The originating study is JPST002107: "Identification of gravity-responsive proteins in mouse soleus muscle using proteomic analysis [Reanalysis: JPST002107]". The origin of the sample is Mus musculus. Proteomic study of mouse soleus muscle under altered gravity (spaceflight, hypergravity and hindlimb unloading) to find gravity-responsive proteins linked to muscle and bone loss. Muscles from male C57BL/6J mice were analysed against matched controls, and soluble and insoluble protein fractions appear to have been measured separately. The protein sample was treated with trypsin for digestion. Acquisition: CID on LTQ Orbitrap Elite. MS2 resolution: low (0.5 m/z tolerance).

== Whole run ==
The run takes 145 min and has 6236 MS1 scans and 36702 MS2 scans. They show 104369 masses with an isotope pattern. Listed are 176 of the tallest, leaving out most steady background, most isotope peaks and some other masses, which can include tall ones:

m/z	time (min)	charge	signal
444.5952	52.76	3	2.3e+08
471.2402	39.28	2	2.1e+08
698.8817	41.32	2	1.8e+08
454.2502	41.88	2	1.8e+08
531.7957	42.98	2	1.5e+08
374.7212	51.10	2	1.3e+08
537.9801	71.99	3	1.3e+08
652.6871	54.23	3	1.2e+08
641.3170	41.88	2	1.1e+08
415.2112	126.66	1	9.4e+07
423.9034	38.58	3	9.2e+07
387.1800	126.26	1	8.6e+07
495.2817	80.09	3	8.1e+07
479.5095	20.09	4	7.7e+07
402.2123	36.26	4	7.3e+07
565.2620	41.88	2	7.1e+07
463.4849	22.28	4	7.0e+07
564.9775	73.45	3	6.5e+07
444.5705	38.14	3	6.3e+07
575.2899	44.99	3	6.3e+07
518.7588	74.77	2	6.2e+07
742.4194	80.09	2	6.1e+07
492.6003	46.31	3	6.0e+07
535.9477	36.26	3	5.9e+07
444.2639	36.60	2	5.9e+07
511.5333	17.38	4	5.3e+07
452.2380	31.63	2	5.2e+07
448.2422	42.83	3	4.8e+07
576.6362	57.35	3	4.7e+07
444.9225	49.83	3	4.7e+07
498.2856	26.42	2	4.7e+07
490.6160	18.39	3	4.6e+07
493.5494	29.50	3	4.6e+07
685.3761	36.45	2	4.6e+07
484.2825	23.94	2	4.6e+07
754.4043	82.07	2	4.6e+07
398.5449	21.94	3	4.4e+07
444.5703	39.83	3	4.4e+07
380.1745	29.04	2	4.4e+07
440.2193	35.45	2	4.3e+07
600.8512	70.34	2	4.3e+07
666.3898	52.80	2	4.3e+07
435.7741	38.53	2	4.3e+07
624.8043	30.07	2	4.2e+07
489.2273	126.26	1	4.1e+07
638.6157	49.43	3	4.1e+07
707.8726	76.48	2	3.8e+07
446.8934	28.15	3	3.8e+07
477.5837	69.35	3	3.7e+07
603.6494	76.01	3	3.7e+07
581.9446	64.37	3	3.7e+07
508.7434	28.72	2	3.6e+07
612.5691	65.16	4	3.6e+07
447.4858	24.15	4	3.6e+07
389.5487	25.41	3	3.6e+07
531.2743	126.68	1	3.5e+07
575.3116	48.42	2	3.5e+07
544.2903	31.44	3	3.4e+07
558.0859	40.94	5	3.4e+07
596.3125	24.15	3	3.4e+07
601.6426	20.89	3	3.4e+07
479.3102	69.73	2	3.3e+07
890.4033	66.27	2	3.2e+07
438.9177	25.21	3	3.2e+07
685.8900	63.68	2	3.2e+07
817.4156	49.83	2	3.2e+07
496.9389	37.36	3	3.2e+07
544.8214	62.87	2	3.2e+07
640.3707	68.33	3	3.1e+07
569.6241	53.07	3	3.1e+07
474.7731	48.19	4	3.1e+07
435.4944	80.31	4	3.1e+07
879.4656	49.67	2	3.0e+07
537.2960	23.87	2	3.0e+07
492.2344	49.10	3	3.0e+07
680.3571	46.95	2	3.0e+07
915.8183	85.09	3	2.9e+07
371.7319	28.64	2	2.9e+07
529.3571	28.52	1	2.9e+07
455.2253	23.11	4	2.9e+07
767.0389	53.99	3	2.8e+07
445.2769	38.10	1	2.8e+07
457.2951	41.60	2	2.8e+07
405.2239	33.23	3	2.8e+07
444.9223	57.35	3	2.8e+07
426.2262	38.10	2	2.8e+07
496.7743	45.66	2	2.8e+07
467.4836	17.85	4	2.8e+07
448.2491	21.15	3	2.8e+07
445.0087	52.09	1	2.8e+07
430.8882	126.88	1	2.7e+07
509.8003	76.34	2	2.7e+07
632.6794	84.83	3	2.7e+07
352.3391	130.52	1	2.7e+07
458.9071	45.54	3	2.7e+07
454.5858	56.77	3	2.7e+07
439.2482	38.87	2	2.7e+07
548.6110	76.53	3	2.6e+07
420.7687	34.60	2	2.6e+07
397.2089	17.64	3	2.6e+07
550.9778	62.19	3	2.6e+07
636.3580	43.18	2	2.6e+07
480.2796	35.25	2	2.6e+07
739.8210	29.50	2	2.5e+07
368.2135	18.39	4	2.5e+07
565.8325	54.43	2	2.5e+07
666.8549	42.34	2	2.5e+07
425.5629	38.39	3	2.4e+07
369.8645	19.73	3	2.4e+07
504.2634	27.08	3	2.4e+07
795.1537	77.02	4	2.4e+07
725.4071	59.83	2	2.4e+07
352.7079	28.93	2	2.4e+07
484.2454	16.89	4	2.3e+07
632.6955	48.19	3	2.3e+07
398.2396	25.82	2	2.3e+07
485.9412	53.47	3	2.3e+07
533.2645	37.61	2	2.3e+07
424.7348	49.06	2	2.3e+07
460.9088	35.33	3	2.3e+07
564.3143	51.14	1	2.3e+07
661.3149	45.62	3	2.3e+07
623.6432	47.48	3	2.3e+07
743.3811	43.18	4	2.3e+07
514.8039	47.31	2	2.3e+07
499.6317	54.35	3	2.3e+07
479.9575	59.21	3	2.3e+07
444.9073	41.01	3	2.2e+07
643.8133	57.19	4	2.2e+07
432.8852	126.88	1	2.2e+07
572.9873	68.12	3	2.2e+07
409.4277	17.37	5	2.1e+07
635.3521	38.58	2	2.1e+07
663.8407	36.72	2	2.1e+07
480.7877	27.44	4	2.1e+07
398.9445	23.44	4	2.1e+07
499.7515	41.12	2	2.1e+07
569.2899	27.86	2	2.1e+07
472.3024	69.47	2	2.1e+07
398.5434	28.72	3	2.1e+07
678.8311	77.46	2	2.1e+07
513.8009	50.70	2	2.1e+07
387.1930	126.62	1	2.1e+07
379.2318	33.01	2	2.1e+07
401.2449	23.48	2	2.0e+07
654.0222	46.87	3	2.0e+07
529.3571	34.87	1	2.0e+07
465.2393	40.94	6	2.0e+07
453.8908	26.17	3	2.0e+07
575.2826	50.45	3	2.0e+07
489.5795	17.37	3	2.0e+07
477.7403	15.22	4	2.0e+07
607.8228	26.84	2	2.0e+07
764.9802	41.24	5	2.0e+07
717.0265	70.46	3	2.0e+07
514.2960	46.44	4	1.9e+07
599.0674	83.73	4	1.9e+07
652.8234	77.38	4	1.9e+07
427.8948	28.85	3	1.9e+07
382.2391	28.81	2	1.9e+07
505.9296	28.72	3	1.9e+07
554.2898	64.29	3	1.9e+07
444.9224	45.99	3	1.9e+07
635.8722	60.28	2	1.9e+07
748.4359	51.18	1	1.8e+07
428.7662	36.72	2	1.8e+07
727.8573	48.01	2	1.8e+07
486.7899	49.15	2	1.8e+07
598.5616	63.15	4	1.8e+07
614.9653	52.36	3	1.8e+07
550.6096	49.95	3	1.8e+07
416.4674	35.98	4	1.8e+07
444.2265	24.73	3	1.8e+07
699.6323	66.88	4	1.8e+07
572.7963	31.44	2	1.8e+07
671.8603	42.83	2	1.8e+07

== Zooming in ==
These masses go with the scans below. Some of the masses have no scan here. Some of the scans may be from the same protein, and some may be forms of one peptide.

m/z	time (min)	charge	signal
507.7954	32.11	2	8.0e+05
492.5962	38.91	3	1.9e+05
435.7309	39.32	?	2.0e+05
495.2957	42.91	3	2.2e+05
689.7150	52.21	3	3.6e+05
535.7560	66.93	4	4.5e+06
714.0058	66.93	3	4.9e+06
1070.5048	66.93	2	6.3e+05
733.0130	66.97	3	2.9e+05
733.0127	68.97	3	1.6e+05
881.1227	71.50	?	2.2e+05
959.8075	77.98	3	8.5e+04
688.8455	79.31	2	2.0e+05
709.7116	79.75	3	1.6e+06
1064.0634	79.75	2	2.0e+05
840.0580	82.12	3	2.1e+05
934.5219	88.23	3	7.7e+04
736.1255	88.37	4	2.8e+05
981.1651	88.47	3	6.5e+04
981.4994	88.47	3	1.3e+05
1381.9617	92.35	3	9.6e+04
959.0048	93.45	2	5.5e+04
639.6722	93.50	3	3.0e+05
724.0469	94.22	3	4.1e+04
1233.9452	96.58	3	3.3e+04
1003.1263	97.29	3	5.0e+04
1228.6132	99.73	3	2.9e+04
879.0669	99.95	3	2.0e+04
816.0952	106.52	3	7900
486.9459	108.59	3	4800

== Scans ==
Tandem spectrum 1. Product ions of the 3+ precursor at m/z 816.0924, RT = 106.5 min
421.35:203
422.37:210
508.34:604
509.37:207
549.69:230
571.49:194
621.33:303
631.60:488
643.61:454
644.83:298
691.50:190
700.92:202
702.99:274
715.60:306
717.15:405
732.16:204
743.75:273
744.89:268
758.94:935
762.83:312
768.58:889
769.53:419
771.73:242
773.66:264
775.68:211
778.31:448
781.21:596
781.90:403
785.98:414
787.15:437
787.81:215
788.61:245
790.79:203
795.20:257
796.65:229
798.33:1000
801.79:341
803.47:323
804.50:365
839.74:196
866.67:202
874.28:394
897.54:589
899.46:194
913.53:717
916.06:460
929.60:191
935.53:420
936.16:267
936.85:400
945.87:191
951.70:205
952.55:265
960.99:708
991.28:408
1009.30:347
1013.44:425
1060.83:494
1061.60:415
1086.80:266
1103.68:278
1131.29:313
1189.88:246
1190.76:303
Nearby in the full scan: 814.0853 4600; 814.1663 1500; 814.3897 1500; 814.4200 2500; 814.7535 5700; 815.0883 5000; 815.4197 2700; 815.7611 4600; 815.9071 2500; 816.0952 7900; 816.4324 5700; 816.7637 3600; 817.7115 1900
Fragment matches:
421.35 y3
508.34 y4
509.37 y4+i
621.33 y5
715.60 b7
768.58 y6
769.53 y6+i
775.68 b14^2
866.67 y14^2
897.54 y7
913.53 b16^2
916.06 y15^2
929.60 b9
1013.44 b18^2
1060.83 y8
1189.88 y9
Proposed peptides:
- AVKESTVTLQQ(deam)AEYEFLSFVR (prob. 45%)
- AVKESTVTLQ(deam)QAEYEFLSFVR (prob. 40%)
- AVKESTVTLQQAEYEFLSFVR isolated at M+1 (prob. 10%)
Source protein: Oligoribonuclease, mitochondrial (Rexo2, Q9D8S4)

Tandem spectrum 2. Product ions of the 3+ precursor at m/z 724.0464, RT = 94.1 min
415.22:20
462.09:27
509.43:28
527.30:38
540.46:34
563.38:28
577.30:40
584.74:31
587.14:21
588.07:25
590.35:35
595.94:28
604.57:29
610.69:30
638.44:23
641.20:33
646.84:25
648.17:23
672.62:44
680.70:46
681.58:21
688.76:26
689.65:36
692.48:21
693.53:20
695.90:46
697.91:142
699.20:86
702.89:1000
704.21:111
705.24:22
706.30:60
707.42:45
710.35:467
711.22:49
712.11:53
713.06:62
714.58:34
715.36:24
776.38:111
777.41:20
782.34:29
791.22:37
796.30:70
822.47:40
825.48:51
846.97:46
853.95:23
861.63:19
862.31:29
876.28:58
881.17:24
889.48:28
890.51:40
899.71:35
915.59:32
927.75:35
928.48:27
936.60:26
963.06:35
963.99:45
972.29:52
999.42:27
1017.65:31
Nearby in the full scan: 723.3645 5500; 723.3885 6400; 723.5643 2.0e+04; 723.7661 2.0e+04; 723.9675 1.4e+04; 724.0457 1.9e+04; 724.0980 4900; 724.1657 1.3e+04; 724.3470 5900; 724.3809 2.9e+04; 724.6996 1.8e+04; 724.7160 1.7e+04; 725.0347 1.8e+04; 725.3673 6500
Fragment matches:
527.30 b5
590.35 y5
697.91 b13^2
776.38 y6
777.41 y6+i
889.48 y7
1017.65 y8
Proposed peptides:
- (carb)-NLAGKTPTDLVQLWQADTR (prob. 50%)
- NLAGK(carb)TPTDLVQLWQADTR (prob. 35%)
Source protein: Ankyrin repeat domain-containing protein 2 (Ankrd2, Q9WV06)

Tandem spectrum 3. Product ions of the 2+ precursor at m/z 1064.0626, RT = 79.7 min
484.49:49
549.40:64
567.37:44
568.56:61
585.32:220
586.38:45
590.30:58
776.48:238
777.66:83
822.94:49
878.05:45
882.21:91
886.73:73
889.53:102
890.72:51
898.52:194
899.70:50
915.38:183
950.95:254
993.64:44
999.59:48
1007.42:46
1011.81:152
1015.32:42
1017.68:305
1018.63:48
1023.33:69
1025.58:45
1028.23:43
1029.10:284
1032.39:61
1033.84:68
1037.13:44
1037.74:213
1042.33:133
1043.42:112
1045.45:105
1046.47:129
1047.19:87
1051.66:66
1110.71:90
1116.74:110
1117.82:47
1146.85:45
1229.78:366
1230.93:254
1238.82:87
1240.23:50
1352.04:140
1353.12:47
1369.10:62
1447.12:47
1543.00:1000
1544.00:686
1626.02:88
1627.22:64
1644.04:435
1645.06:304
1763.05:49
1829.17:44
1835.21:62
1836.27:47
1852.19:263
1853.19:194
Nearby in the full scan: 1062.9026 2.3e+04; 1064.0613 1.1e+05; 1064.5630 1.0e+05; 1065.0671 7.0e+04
Fragment matches:
484.49 b5
567.37 b6-H2O
568.56 b6-NH3
585.32 b6
586.38 b6+i
590.30 y5
776.48 y6
777.66 y6+i
886.73 y15^2
889.53 y7
890.72 y7+i
898.52 b9
899.70 b9+i
915.38 y16^2
950.95 y17^2
993.64 b10-H2O
999.59 y8-H2O
1007.42 y18^2
1011.81 b10
1017.68 y8
1018.63 y8+i
1110.71 b11
1116.74 y9
1117.82 y9+i
1229.78 y10
1230.93 y10+i
1238.82 b12
1352.04 b13
1353.12 b13+i
1543.00 y13
1544.00 y13+i
1626.02 y14-H2O
1644.04 y14
1645.06 y14+i
1829.17 y16
1835.21 b17-NH3
1836.27 b17-NH3+i
1852.19 b17
1853.19 b17+i
Proposed peptides:
- NLAGKTPTDLVQLWQADTR (prob. 99%)
Source protein: Ankyrin repeat domain-containing protein 2 (Ankrd2, Q9WV06)

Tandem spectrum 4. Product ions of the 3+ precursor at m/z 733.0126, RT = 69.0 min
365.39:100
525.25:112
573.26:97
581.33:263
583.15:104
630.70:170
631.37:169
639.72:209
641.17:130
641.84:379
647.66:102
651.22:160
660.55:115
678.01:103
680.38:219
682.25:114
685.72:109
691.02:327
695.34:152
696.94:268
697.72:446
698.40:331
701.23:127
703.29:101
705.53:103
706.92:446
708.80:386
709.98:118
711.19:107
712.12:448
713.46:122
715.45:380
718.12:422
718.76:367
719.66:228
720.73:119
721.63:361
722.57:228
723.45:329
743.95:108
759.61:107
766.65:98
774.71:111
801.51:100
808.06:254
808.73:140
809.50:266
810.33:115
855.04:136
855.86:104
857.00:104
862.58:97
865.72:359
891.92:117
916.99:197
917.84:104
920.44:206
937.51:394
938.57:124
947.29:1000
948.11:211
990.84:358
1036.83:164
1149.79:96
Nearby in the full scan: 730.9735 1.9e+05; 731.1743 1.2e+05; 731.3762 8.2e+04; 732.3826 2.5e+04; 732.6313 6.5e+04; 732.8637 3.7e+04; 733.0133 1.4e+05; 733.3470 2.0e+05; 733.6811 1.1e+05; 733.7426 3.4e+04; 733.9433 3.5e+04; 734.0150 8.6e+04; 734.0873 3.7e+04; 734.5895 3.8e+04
Fragment matches:
365.39 y3
581.33 y5
583.15 b4
639.72 y11^2
680.38 y6
712.12 b5
759.61 b12^2
808.06 y14^2
809.50 y7
810.33 y7+i
865.72 y15^2
916.99 b15^2
920.44 b7 or y8-NH3
937.51 y8
938.57 y8+i
947.29 y16^2
990.84 y17^2 or b16^2
1149.79 y10
Proposed peptides:
- (cam)-C(cam)SYDEHAKLVQEVTDFAK (prob. 70%)
Source protein: Albumin (Alb, P07724), if the peptide is right

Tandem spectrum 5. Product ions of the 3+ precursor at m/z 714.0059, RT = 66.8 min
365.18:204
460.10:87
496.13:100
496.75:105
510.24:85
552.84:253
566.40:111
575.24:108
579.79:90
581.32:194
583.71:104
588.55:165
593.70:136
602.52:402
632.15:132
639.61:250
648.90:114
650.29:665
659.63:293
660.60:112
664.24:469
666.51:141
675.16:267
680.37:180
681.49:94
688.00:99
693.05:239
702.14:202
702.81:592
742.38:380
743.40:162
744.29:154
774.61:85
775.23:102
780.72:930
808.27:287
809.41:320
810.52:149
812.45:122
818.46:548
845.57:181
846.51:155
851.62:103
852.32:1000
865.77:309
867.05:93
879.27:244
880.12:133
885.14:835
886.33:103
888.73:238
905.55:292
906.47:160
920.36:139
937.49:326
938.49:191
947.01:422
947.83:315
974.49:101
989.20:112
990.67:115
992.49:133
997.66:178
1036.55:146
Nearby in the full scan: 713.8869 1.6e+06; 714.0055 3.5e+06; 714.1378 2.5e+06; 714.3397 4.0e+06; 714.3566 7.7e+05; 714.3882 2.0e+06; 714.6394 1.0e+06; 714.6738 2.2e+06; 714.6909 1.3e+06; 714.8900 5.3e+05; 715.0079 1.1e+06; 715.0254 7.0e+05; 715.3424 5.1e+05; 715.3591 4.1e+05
Fragment matches:
365.18 y3
496.13 y13^3 or b8^2
552.84 b9^2
575.24 y10^2
581.32 y5
602.52 b10^2
639.61 y11^2
675.16 y12^2
680.37 y6
681.49 y6+i
780.72 b13^2
808.27 y14^2
809.41 y7
810.52 y7+i
865.77 y15^2
888.73 b15^2
937.49 y8
938.49 y8+i
947.01 y16^2
990.67 y17^2
997.66 b17^2
1036.55 y9
Proposed peptides:
- C(cam)SYDEHAKLVQEVTDFAK (prob. 99%)
Source protein: Albumin (Alb, P07724)

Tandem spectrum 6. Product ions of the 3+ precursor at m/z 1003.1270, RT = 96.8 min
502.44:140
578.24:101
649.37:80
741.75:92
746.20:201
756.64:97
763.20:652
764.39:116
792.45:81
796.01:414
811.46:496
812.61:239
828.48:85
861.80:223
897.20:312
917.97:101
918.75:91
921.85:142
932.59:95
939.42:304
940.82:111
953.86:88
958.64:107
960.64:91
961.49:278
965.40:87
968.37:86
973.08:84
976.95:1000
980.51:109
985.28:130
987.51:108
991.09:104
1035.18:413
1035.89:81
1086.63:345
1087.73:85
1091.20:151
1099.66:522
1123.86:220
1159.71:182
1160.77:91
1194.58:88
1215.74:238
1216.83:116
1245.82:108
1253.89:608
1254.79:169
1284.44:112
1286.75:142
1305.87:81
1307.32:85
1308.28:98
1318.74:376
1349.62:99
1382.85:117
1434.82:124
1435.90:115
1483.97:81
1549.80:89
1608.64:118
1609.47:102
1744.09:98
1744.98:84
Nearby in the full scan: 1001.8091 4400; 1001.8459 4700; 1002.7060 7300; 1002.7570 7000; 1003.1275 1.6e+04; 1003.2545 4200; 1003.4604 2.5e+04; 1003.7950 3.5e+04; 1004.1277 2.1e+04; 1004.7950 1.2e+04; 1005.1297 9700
Fragment matches:
502.44 y4
578.24 b4
649.37 b5
746.20 b6-NH3 or b13-H2O^2
763.20 b6
764.39 b6+i
796.01 b14-H2O^2
811.46 y7
812.61 y7+i
861.80 b15^2
897.20 b16^2
939.42 y8
961.49 b17^2
1035.18 b18^2
1086.63 y9
1087.73 y9+i
1215.74 y10 or y22^2
1253.89 b22^2
1286.75 y11
1382.85 b24^2 or y12-NH3
1608.64 b14
1609.47 b14+i
Proposed peptides:
- (cam)-C(cam)C(cam)AEANPPAC(cam)YGTVLAEFQPLVEEPK (prob. 30%)
- C(cam)C(cam)AE(cam)ANPPAC(cam)YGTVLAEFQPLVEEPK (prob. 10%)
Source protein: Albumin (Alb, P07724), if the peptide is right

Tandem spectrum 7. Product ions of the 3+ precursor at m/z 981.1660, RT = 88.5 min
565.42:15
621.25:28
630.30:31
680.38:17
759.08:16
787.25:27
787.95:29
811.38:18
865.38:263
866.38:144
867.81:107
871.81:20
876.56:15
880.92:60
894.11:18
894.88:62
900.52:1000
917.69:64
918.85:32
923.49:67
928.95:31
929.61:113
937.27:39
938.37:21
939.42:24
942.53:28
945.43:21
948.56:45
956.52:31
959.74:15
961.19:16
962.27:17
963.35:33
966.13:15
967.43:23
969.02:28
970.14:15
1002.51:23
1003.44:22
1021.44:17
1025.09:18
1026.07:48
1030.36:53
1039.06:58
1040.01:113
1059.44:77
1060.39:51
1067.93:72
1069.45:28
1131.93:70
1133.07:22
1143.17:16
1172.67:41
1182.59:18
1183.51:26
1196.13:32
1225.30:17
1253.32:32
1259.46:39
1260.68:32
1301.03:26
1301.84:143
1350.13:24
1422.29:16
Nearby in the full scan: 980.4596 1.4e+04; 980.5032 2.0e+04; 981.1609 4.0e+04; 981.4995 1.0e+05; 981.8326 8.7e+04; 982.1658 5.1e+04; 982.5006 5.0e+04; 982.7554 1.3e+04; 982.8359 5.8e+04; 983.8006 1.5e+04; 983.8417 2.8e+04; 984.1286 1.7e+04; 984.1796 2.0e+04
Fragment matches:
621.25 y6
865.38 y8
866.38 y8+i
867.81 y24^3
900.52 y25^3
929.61 y26^3
1002.51 y9
1039.06 b20^2
1059.44 y10
1060.39 y10+i
1069.45 b10
1172.67 y11
1196.13 y22^2
1259.46 y12
Proposed peptides:
- VGSPPLEKFNIWGGSLSLGHPFGATGC(cam)R (prob. 99%)
Source protein: Trifunctional enzyme subunit beta, mitochondrial (Hadhb, Q99JY0)

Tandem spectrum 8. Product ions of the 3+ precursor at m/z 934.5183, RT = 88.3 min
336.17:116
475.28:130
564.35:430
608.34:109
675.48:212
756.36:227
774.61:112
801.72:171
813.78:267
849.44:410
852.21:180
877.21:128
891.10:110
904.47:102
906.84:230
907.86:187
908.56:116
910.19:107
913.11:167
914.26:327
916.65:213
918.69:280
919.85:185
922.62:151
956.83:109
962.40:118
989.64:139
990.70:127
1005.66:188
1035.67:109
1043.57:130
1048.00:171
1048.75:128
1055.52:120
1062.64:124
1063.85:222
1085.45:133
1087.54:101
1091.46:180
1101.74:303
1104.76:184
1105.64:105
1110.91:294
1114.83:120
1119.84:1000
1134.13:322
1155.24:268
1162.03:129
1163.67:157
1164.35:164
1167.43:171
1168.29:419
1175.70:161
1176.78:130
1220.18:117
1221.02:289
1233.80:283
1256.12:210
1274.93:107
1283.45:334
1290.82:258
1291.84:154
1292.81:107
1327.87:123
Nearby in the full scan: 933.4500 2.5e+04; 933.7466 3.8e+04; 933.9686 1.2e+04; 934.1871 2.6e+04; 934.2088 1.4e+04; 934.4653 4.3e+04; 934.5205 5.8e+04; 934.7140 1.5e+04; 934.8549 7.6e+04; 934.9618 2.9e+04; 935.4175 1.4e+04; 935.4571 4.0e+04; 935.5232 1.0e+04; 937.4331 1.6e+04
Fragment matches: none
Proposed peptides: unidentified

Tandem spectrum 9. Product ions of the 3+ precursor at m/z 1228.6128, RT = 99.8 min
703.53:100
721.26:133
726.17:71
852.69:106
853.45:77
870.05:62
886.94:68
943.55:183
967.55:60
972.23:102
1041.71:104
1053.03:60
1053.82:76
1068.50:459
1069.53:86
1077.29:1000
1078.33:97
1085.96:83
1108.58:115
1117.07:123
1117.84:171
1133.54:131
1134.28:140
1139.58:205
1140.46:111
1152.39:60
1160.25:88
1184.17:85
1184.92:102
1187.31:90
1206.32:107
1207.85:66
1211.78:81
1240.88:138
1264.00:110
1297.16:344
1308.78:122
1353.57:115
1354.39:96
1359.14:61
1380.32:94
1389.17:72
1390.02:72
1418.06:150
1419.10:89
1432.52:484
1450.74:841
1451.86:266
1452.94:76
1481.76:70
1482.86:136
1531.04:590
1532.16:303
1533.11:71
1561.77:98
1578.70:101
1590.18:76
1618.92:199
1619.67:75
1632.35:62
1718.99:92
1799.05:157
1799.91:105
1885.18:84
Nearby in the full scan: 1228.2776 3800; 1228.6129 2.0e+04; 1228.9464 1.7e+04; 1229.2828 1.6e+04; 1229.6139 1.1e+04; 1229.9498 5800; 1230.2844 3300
Fragment matches:
703.53 y6-H2O or b7-H2O
721.26 y6 or b7
726.17 y13^2
943.55 b19^2
967.55 y8
972.23 b20^2
1053.82 b21^2
1068.50 y9
1069.53 y9+i
1077.29 y20^2
1117.84 b22^2
1133.54 y21^2
1139.58 y10
1140.46 y10+i
1207.85 b24-H2O^2
1240.88 y23^2
1297.16 y24^2
1308.78 b26^2
1353.57 y12
1354.39 y12+i
1359.14 b27^2
1380.32 y26-H2O^2
1389.17 y26^2
1432.52 y27^2
1450.74 y13
1451.86 y13+i
1561.77 y14-NH3 or b31^2
1578.70 y14
1590.18 y30^2
1618.92 y31^2
1799.05 y16
1799.91 y16+i
Proposed peptides:
- FTQAGSEVSALLGR(cit)IPSAVGYQPTLATDMGTMQER (prob. 35%)
- FTQAGSEVSALLGRIPSAVGYQ(deam)PTLATDMGTMQER (prob. 25%)
Source protein: ATP synthase F(1) complex catalytic subunit beta, mitochondrial (Atp5f1b, P56480), if the peptide is right

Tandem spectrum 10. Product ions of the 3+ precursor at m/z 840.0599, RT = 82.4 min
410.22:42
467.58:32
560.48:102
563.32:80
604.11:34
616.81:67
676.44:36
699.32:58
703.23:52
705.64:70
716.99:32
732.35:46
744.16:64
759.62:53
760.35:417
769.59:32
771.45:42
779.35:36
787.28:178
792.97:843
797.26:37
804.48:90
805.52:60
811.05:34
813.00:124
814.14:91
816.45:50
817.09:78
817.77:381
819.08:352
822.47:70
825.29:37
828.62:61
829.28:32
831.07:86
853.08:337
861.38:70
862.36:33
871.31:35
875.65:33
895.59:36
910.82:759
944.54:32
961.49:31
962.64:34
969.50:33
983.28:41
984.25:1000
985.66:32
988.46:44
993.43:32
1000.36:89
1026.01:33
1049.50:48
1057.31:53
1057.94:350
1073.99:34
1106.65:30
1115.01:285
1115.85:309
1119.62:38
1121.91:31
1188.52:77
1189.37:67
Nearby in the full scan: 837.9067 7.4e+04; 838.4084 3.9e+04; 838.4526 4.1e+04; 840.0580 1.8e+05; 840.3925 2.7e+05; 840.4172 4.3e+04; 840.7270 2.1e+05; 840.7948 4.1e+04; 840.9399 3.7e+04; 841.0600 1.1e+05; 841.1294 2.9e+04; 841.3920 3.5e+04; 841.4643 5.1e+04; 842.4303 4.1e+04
Fragment matches:
560.48 y10^2
563.32 y5
676.44 y6
699.32 b6
760.35 y15^2
787.28 y7-H2O or y22-NH3^3
792.97 y22^3
817.77 y16^2
853.08 y17^2
910.82 y18^2
984.25 y19^2
1000.36 b9
1057.94 y20^2 or b21^2
1115.01 y21^2
1119.62 y10
1188.52 y22^2
Proposed peptides:
- AAFDM(ox)FDADGGGDISVKELGTVMR (prob. 99%)
Source protein: Troponin C, skeletal muscle (Tnnc2, P20801)

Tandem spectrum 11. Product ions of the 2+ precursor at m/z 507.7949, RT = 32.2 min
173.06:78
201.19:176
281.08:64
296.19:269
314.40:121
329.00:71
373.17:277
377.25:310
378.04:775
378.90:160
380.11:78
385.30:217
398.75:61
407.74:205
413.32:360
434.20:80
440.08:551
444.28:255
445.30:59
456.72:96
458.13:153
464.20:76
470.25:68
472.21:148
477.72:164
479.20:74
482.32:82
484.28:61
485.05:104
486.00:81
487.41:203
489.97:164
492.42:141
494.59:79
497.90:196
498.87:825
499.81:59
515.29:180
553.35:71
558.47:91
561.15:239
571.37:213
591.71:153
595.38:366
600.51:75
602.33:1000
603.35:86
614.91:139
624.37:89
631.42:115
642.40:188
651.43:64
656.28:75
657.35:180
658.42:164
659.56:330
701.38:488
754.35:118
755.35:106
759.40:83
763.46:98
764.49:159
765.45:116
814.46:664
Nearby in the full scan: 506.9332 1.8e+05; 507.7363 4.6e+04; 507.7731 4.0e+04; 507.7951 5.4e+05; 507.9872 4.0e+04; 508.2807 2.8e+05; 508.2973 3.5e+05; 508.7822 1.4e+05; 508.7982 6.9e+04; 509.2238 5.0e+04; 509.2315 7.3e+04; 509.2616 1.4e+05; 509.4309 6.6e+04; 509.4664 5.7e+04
Fragment matches:
173.06 a2
201.19 b2
296.19 b3-H2O
373.17 y3
385.30 a4
398.75 y8-H2O^2
407.74 y8^2
413.32 b4
444.28 y4
445.30 y4+i
482.32 b5-H2O
498.87 precursor-H2O^2
515.29 y5
553.35 b6-H2O
571.37 b6
602.33 y6
603.35 y6+i
624.37 b7-H2O
642.40 b7
701.38 y7
814.46 y8
Proposed peptides:
- VTLVSAAPEK (prob. 99%)
Source protein: Acyl-coenzyme A thioesterase 13 (Acot13, Q9CQR4)

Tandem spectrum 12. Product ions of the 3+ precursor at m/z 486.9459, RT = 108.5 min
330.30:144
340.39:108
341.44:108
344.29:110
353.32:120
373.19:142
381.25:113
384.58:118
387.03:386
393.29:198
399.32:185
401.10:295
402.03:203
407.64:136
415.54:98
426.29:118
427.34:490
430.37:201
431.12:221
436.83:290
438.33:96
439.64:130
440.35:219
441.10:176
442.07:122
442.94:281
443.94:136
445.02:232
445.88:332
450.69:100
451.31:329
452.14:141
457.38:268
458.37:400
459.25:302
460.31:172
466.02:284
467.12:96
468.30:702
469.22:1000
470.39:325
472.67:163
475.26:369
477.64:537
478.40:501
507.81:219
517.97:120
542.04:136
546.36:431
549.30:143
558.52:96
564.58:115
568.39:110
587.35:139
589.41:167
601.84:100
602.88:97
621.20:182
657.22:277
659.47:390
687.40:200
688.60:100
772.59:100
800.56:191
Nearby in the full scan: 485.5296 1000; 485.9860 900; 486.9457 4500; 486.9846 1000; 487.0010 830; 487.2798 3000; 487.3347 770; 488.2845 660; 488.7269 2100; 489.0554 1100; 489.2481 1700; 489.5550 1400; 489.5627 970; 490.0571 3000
Fragment matches:
330.30 y6^2
344.29 b6^2 or b3
387.03 y7^2
451.31 b8^2
558.52 y5 or y10^2
601.84 y11^2
659.47 y6
687.40 b6
688.60 b6+i
772.59 y7
Proposed peptides:
- QQSDEVLTVIKAK (prob. 98%)
Source protein: Spondin-1 (Spon1, Q8VCC9)

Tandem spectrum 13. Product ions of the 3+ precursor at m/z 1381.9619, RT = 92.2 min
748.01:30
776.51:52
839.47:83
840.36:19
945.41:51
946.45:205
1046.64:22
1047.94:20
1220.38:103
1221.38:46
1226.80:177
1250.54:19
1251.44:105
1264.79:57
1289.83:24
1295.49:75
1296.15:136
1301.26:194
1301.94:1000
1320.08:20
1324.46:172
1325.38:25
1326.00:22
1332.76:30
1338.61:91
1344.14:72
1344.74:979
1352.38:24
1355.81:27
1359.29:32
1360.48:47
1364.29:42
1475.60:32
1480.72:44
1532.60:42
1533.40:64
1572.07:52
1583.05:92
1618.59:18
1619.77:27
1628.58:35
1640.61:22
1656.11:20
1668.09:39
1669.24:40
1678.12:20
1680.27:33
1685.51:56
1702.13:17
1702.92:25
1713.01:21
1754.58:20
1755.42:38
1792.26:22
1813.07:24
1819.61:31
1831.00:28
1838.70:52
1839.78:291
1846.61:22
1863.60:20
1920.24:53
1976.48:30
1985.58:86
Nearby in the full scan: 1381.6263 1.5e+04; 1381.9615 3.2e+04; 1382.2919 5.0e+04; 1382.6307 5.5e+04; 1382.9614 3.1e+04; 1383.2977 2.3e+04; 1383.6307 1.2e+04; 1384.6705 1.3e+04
Fragment matches: none
Proposed peptides: none found

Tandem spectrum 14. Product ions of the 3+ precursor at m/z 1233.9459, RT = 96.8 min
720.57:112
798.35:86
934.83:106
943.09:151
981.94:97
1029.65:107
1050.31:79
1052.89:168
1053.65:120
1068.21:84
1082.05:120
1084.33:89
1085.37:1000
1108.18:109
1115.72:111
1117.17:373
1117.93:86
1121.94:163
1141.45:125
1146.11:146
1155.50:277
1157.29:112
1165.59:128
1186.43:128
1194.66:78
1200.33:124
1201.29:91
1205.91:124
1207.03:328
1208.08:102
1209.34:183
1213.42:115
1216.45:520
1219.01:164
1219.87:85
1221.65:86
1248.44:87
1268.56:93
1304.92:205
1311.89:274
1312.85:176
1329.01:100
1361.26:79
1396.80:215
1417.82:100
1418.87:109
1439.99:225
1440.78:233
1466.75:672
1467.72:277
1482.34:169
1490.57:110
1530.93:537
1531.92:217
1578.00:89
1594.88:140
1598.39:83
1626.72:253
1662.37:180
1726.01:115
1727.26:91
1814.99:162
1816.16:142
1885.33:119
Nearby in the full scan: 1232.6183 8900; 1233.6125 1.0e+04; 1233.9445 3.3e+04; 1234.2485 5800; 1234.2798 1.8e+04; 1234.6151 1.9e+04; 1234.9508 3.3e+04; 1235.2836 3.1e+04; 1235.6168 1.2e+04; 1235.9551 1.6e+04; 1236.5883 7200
Fragment matches:
943.09 b19^2
1084.33 y9
1085.37 y20^2
1117.17 b22^2
1155.50 y10
1165.59 b23^2
1216.45 b24^2
1248.44 y23^2
1268.56 y11
1304.92 y24^2
1361.26 y25^2
1396.80 y26^2
1417.82 b14
1418.87 b14+i
1466.75 y13
1467.72 y13+i
1530.93 b15
1531.92 b15+i
1594.88 y14
1626.72 y31^2
1726.01 y33^2
1814.99 y16
1816.16 y16+i
Proposed peptides:
- FTQAGSEVSALLGRIPSAVGYQPTLATDMGTM(ox)QER isolated at M+1 (prob. 65%)
- FTQAGSEVSALLGRIPSAVGYQ(deam)PTLATDMGTM(ox)QER (prob. 20%)
Source protein: ATP synthase F(1) complex catalytic subunit beta, mitochondrial (Atp5f1b, P56480)

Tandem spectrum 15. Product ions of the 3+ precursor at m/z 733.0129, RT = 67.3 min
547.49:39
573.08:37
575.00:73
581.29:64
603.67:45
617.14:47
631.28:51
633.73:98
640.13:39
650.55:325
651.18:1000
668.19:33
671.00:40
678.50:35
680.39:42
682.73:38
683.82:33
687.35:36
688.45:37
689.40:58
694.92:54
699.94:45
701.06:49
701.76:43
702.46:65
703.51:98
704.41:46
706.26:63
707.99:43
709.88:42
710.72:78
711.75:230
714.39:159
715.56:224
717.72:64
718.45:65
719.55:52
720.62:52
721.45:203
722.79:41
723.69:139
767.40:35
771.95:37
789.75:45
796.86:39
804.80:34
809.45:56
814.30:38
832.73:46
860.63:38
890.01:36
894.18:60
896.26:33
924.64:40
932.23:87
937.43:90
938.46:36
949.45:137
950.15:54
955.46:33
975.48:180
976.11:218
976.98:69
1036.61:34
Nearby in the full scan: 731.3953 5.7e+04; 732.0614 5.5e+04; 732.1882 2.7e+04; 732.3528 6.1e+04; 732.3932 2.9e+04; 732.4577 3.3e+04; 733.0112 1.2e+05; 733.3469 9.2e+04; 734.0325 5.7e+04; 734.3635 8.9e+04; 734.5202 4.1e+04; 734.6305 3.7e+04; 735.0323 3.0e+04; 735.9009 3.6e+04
Fragment matches: none
Proposed peptides: no peptide assigned

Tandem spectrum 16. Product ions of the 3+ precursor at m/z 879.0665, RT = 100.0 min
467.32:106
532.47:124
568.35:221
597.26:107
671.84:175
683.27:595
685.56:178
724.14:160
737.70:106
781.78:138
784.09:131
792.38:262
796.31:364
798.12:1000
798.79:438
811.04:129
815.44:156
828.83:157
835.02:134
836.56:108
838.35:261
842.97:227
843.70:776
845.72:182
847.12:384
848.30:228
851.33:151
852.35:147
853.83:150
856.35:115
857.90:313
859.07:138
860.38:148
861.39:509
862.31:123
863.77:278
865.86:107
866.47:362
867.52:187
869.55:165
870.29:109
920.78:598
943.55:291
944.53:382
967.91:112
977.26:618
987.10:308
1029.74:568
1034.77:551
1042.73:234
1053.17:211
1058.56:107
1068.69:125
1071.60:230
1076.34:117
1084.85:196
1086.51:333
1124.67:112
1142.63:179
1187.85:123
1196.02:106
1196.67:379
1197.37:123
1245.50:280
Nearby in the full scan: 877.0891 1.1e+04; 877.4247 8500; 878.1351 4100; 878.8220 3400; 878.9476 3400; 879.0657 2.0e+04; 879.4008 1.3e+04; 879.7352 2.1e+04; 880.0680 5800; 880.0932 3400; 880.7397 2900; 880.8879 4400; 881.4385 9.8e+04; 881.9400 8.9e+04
Fragment matches: none
Proposed peptides: none found

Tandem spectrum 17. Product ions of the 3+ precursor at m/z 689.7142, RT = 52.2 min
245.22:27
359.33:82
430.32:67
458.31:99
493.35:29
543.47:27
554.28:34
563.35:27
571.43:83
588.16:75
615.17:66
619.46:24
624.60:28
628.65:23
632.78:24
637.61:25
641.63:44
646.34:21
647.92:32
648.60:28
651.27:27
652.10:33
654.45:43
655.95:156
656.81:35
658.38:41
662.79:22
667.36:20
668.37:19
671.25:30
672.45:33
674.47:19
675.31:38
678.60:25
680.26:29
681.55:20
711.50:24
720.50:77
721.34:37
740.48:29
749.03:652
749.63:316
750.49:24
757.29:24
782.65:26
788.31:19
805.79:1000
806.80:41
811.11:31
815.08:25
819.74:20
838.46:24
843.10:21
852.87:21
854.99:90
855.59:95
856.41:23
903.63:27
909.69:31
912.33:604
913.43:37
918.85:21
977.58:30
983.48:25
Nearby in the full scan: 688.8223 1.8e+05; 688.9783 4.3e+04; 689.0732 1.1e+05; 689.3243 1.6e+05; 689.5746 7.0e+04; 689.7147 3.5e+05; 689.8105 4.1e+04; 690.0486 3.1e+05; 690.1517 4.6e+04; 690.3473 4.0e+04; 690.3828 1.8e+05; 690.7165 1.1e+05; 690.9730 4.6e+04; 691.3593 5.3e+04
Fragment matches:
245.22 b2
359.33 b3
458.31 b4
571.43 b5
655.95 y11^2
720.50 y12^2
749.03 y13^2
805.79 y14^2
854.99 y15^2
912.33 y16^2
977.58 y17^2
Proposed peptides:
- IMNVIGEPIDERGPIK(cam)TK (prob. 50%)
- IMNVIGEPIDE(cam)RGPIKTK (prob. 10%)
- IMNVIGEPIDERGPIKTK(cam) (prob. 5%)
Source protein: ATP synthase F(1) complex catalytic subunit beta, mitochondrial (Atp5f1b, P56480), if the peptide is right

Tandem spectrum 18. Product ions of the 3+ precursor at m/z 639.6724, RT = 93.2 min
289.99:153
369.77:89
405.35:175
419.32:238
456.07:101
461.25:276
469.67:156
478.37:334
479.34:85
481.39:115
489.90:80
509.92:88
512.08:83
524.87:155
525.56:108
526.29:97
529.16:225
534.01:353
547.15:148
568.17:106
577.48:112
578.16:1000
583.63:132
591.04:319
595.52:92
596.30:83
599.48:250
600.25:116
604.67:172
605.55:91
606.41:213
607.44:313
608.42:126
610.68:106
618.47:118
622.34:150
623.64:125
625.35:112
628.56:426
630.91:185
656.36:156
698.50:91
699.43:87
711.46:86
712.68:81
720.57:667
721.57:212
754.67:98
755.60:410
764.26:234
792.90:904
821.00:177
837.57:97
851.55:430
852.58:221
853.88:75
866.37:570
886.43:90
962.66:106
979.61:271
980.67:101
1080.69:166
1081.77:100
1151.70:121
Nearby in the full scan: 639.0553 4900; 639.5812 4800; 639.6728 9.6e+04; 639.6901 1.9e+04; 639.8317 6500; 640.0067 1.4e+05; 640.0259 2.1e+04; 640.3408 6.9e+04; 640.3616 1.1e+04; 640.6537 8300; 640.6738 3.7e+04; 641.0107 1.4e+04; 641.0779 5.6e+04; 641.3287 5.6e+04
Fragment matches:
526.29 y14^3
534.01 b10^2
547.15 y9^2
599.48 b11^2
720.57 y6
721.57 y6+i
754.67 b7
764.26 b14^2
851.55 y7
852.58 y7+i
979.61 y8
980.67 y8+i
Proposed peptides:
- VLEAEVLALKMAEESER (prob. 98%)
Source protein: Merlin (Nf2, P46662)

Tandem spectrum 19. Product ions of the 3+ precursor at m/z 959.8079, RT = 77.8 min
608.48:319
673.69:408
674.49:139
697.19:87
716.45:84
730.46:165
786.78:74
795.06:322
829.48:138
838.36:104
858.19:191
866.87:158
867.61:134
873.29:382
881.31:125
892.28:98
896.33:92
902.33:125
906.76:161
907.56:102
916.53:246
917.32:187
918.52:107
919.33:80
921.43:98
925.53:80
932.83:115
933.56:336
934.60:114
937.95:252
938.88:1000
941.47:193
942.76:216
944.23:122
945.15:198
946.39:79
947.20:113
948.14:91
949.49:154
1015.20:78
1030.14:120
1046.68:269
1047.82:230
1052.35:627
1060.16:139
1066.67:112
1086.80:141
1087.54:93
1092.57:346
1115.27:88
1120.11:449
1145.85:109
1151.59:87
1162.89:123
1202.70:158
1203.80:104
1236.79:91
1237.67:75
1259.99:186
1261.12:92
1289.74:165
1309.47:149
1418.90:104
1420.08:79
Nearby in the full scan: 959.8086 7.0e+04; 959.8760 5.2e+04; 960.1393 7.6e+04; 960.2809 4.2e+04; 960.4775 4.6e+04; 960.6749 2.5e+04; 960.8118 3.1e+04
Fragment matches:
608.48 b10^2
673.69 b11^2
730.46 b12^2
795.06 b13^2
829.48 b14-H2O^2
838.36 b14^2
866.87 b15^2
916.53 b16^2 or y8-NH3
933.56 y8
934.60 y8+i
949.49 b8
1030.14 b18^2
1046.68 y9
1086.80 b19^2
1145.85 y10
1202.70 y11
1203.80 y11+i
1236.79 b21^2
1289.74 y12
1418.90 y13
1420.08 y13+i
Proposed peptides:
- TREGNDLYHEMIESGVINLK(cam)DATSK (prob. 50%)
- TREGNDLYHEMIESGVINLKD(cam)ATSK (prob. 20%)
Source protein: ATP synthase F(1) complex catalytic subunit beta, mitochondrial (Atp5f1b, P56480), if the peptide is right

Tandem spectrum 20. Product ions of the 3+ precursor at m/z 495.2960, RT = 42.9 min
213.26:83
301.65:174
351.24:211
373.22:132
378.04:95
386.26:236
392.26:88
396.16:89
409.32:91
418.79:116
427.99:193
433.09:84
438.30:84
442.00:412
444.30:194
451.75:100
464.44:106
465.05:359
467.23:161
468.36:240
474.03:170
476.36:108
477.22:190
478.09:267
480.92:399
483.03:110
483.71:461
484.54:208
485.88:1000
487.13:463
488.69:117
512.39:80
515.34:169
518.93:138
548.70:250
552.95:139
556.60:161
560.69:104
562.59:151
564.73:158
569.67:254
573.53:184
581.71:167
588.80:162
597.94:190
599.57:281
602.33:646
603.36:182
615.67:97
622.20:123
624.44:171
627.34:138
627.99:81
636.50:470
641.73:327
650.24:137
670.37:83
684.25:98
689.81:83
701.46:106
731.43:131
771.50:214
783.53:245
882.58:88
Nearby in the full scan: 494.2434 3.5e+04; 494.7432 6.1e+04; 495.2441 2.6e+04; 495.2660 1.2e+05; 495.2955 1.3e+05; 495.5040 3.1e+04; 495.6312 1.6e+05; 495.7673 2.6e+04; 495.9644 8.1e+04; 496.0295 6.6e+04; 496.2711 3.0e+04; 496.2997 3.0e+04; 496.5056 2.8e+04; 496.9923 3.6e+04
Relative to scan 11, this peptide measures about 469.29 Da heavier. Recurring here: that scan's y3, y4, y5, y6 and y7. Shifted by that mass: that scan's b2 to 670.37 (b6 here), b4 to 882.58 (b8 here).
Fragment matches:
213.26 b2
351.24 y7^2
373.22 y3
392.26 b7^2
442.00 b8^2
444.30 y4
515.34 y5
556.60 b11^2
602.33 y6
603.36 y6+i
636.50 y12^2
670.37 b6
701.46 y7
783.53 b7
882.58 b8
Proposed peptides:
- VLEKVTLVSAAPEK (prob. 99%)
Source protein: Acyl-coenzyme A thioesterase 13 (Acot13, Q9CQR4)

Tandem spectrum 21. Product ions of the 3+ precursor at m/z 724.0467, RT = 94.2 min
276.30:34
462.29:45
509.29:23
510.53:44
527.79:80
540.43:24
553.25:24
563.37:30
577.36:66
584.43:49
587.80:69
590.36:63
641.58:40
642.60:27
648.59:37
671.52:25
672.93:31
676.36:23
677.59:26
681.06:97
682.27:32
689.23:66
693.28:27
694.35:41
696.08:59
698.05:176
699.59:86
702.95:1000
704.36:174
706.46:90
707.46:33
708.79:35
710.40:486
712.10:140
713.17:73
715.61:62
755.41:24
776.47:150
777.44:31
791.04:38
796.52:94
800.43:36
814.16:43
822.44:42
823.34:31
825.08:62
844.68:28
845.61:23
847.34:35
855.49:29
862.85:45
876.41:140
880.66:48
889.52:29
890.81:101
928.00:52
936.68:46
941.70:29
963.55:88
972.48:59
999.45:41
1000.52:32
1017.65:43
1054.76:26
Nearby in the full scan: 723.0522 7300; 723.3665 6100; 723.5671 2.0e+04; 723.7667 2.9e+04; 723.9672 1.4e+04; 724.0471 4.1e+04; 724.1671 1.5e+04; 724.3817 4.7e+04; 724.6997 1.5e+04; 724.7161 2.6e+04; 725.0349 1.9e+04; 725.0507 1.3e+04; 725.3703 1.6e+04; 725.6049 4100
Fragment matches:
276.30 y2
590.36 y5
672.93 y11^2
698.05 b13^2
776.47 y6
777.44 y6+i
791.04 b14^2
889.52 y7
890.81 b16^2
936.68 y16^2
1017.65 y8
1054.76 b10
Proposed peptides:
- NLAGK(carb)TPTDLVQLWQADTR (prob. 45%)
- (carb)-NLAGKTPTDLVQLWQADTR (prob. 35%)
Source protein: Ankyrin repeat domain-containing protein 2 (Ankrd2, Q9WV06)

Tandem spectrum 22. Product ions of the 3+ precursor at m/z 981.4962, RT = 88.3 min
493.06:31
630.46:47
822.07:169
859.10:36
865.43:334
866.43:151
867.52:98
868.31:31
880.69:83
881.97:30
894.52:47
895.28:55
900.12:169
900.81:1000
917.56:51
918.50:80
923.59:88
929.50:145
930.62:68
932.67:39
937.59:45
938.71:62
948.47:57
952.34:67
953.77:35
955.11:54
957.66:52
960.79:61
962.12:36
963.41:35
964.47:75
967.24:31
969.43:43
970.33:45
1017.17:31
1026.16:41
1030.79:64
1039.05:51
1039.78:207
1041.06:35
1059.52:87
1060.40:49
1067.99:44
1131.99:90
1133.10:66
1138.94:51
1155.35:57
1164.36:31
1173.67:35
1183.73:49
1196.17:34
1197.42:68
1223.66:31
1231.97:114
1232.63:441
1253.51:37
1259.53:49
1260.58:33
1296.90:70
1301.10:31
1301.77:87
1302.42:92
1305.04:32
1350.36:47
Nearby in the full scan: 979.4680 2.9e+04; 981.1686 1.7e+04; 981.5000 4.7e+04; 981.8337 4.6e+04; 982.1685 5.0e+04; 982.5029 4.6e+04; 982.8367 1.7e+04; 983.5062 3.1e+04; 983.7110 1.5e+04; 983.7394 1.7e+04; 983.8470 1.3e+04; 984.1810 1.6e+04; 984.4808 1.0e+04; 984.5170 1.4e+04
Compared with scan 7, the neutral mass is about 0.99 Da heavier. Recurring here: that scan's y8, y10, y12, y25^3 and y26^3.
Fragment matches:
865.43 y8
866.43 y8+i
880.69 y17^2
900.81 y25^3
923.59 b27^3 or y26-H2O^3
929.50 y26^3
1039.78 b20^2
1059.52 y10
1060.40 y10+i
1067.99 y20^2
1131.99 y21^2
1183.73 b11
1259.53 y12
1260.58 y12+i
1301.77 y24^2
1350.36 y25^2
Proposed peptides:
- VGSPPLEKFN(deam)IWGGSLSLGHPFGATGC(cam)R (prob. 90%)
Source protein: Trifunctional enzyme subunit beta, mitochondrial (Hadhb, Q99JY0)

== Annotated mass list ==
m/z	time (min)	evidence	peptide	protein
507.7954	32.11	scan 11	VTLVSAAPEK	Acot13
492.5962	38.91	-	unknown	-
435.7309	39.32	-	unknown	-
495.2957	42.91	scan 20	VLEKVTLVSAAPEK	Acot13
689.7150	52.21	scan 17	IMNVIGEPIDERGPIK(cam)TK (uncertain)	Atp5f1b, if the peptide is right
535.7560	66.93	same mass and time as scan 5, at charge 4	C(cam)SYDEHAKLVQEVTDFAK	Alb
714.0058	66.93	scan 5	C(cam)SYDEHAKLVQEVTDFAK	Alb
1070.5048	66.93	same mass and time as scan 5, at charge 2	C(cam)SYDEHAKLVQEVTDFAK	Alb
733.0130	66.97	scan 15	unknown	-
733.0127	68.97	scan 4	(cam)-C(cam)SYDEHAKLVQEVTDFAK (uncertain)	Alb, if the peptide is right
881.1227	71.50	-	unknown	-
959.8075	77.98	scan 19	TREGNDLYHEMIESGVINLK(cam)DATSK (uncertain)	Atp5f1b, if the peptide is right
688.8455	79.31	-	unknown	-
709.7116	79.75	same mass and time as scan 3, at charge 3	NLAGKTPTDLVQLWQADTR	Ankrd2
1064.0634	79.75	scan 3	NLAGKTPTDLVQLWQADTR	Ankrd2
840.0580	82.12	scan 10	AAFDM(ox)FDADGGGDISVKELGTVMR	Tnnc2
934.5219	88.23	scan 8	unknown	-
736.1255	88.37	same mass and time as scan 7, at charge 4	VGSPPLEKFNIWGGSLSLGHPFGATGC(cam)R	Hadhb
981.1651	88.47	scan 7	VGSPPLEKFNIWGGSLSLGHPFGATGC(cam)R	Hadhb
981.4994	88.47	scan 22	VGSPPLEKFN(deam)IWGGSLSLGHPFGATGC(cam)R	Hadhb
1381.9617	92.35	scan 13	unknown	-
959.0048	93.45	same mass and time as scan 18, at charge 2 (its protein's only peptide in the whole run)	VLEAEVLALKMAEESER	Nf2 (rests on one peptide)
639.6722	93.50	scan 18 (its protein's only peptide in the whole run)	VLEAEVLALKMAEESER	Nf2 (rests on one peptide)
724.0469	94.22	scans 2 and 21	(carb)-NLAGKTPTDLVQLWQADTR (site uncertain)	Ankrd2
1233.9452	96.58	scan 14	FTQAGSEVSALLGRIPSAVGYQPTLATDMGTM(ox)QER isolated at M+1 (modification uncertain)	Atp5f1b
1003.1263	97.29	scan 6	(cam)-C(cam)C(cam)AEANPPAC(cam)YGTVLAEFQPLVEEPK (only a guess)	Alb, if the peptide is right
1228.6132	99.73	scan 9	FTQAGSEVSALLGR(cit)IPSAVGYQPTLATDMGTMQER (only a guess)	Atp5f1b, if the peptide is right
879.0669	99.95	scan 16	unknown	-
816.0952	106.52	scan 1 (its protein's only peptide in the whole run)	AVKESTVTLQQ(deam)AEYEFLSFVR (modification uncertain)	Rexo2 (rests on one peptide)
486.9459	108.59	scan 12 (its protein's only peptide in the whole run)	QQSDEVLTVIKAK	Spon1 (rests on one peptide)

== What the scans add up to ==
- Scans 11 and 20: 2 peptides of Acyl-coenzyme A thioesterase 13 (Acot13, Q9CQR4). These scans cover residues 24-37 of its 140 residues.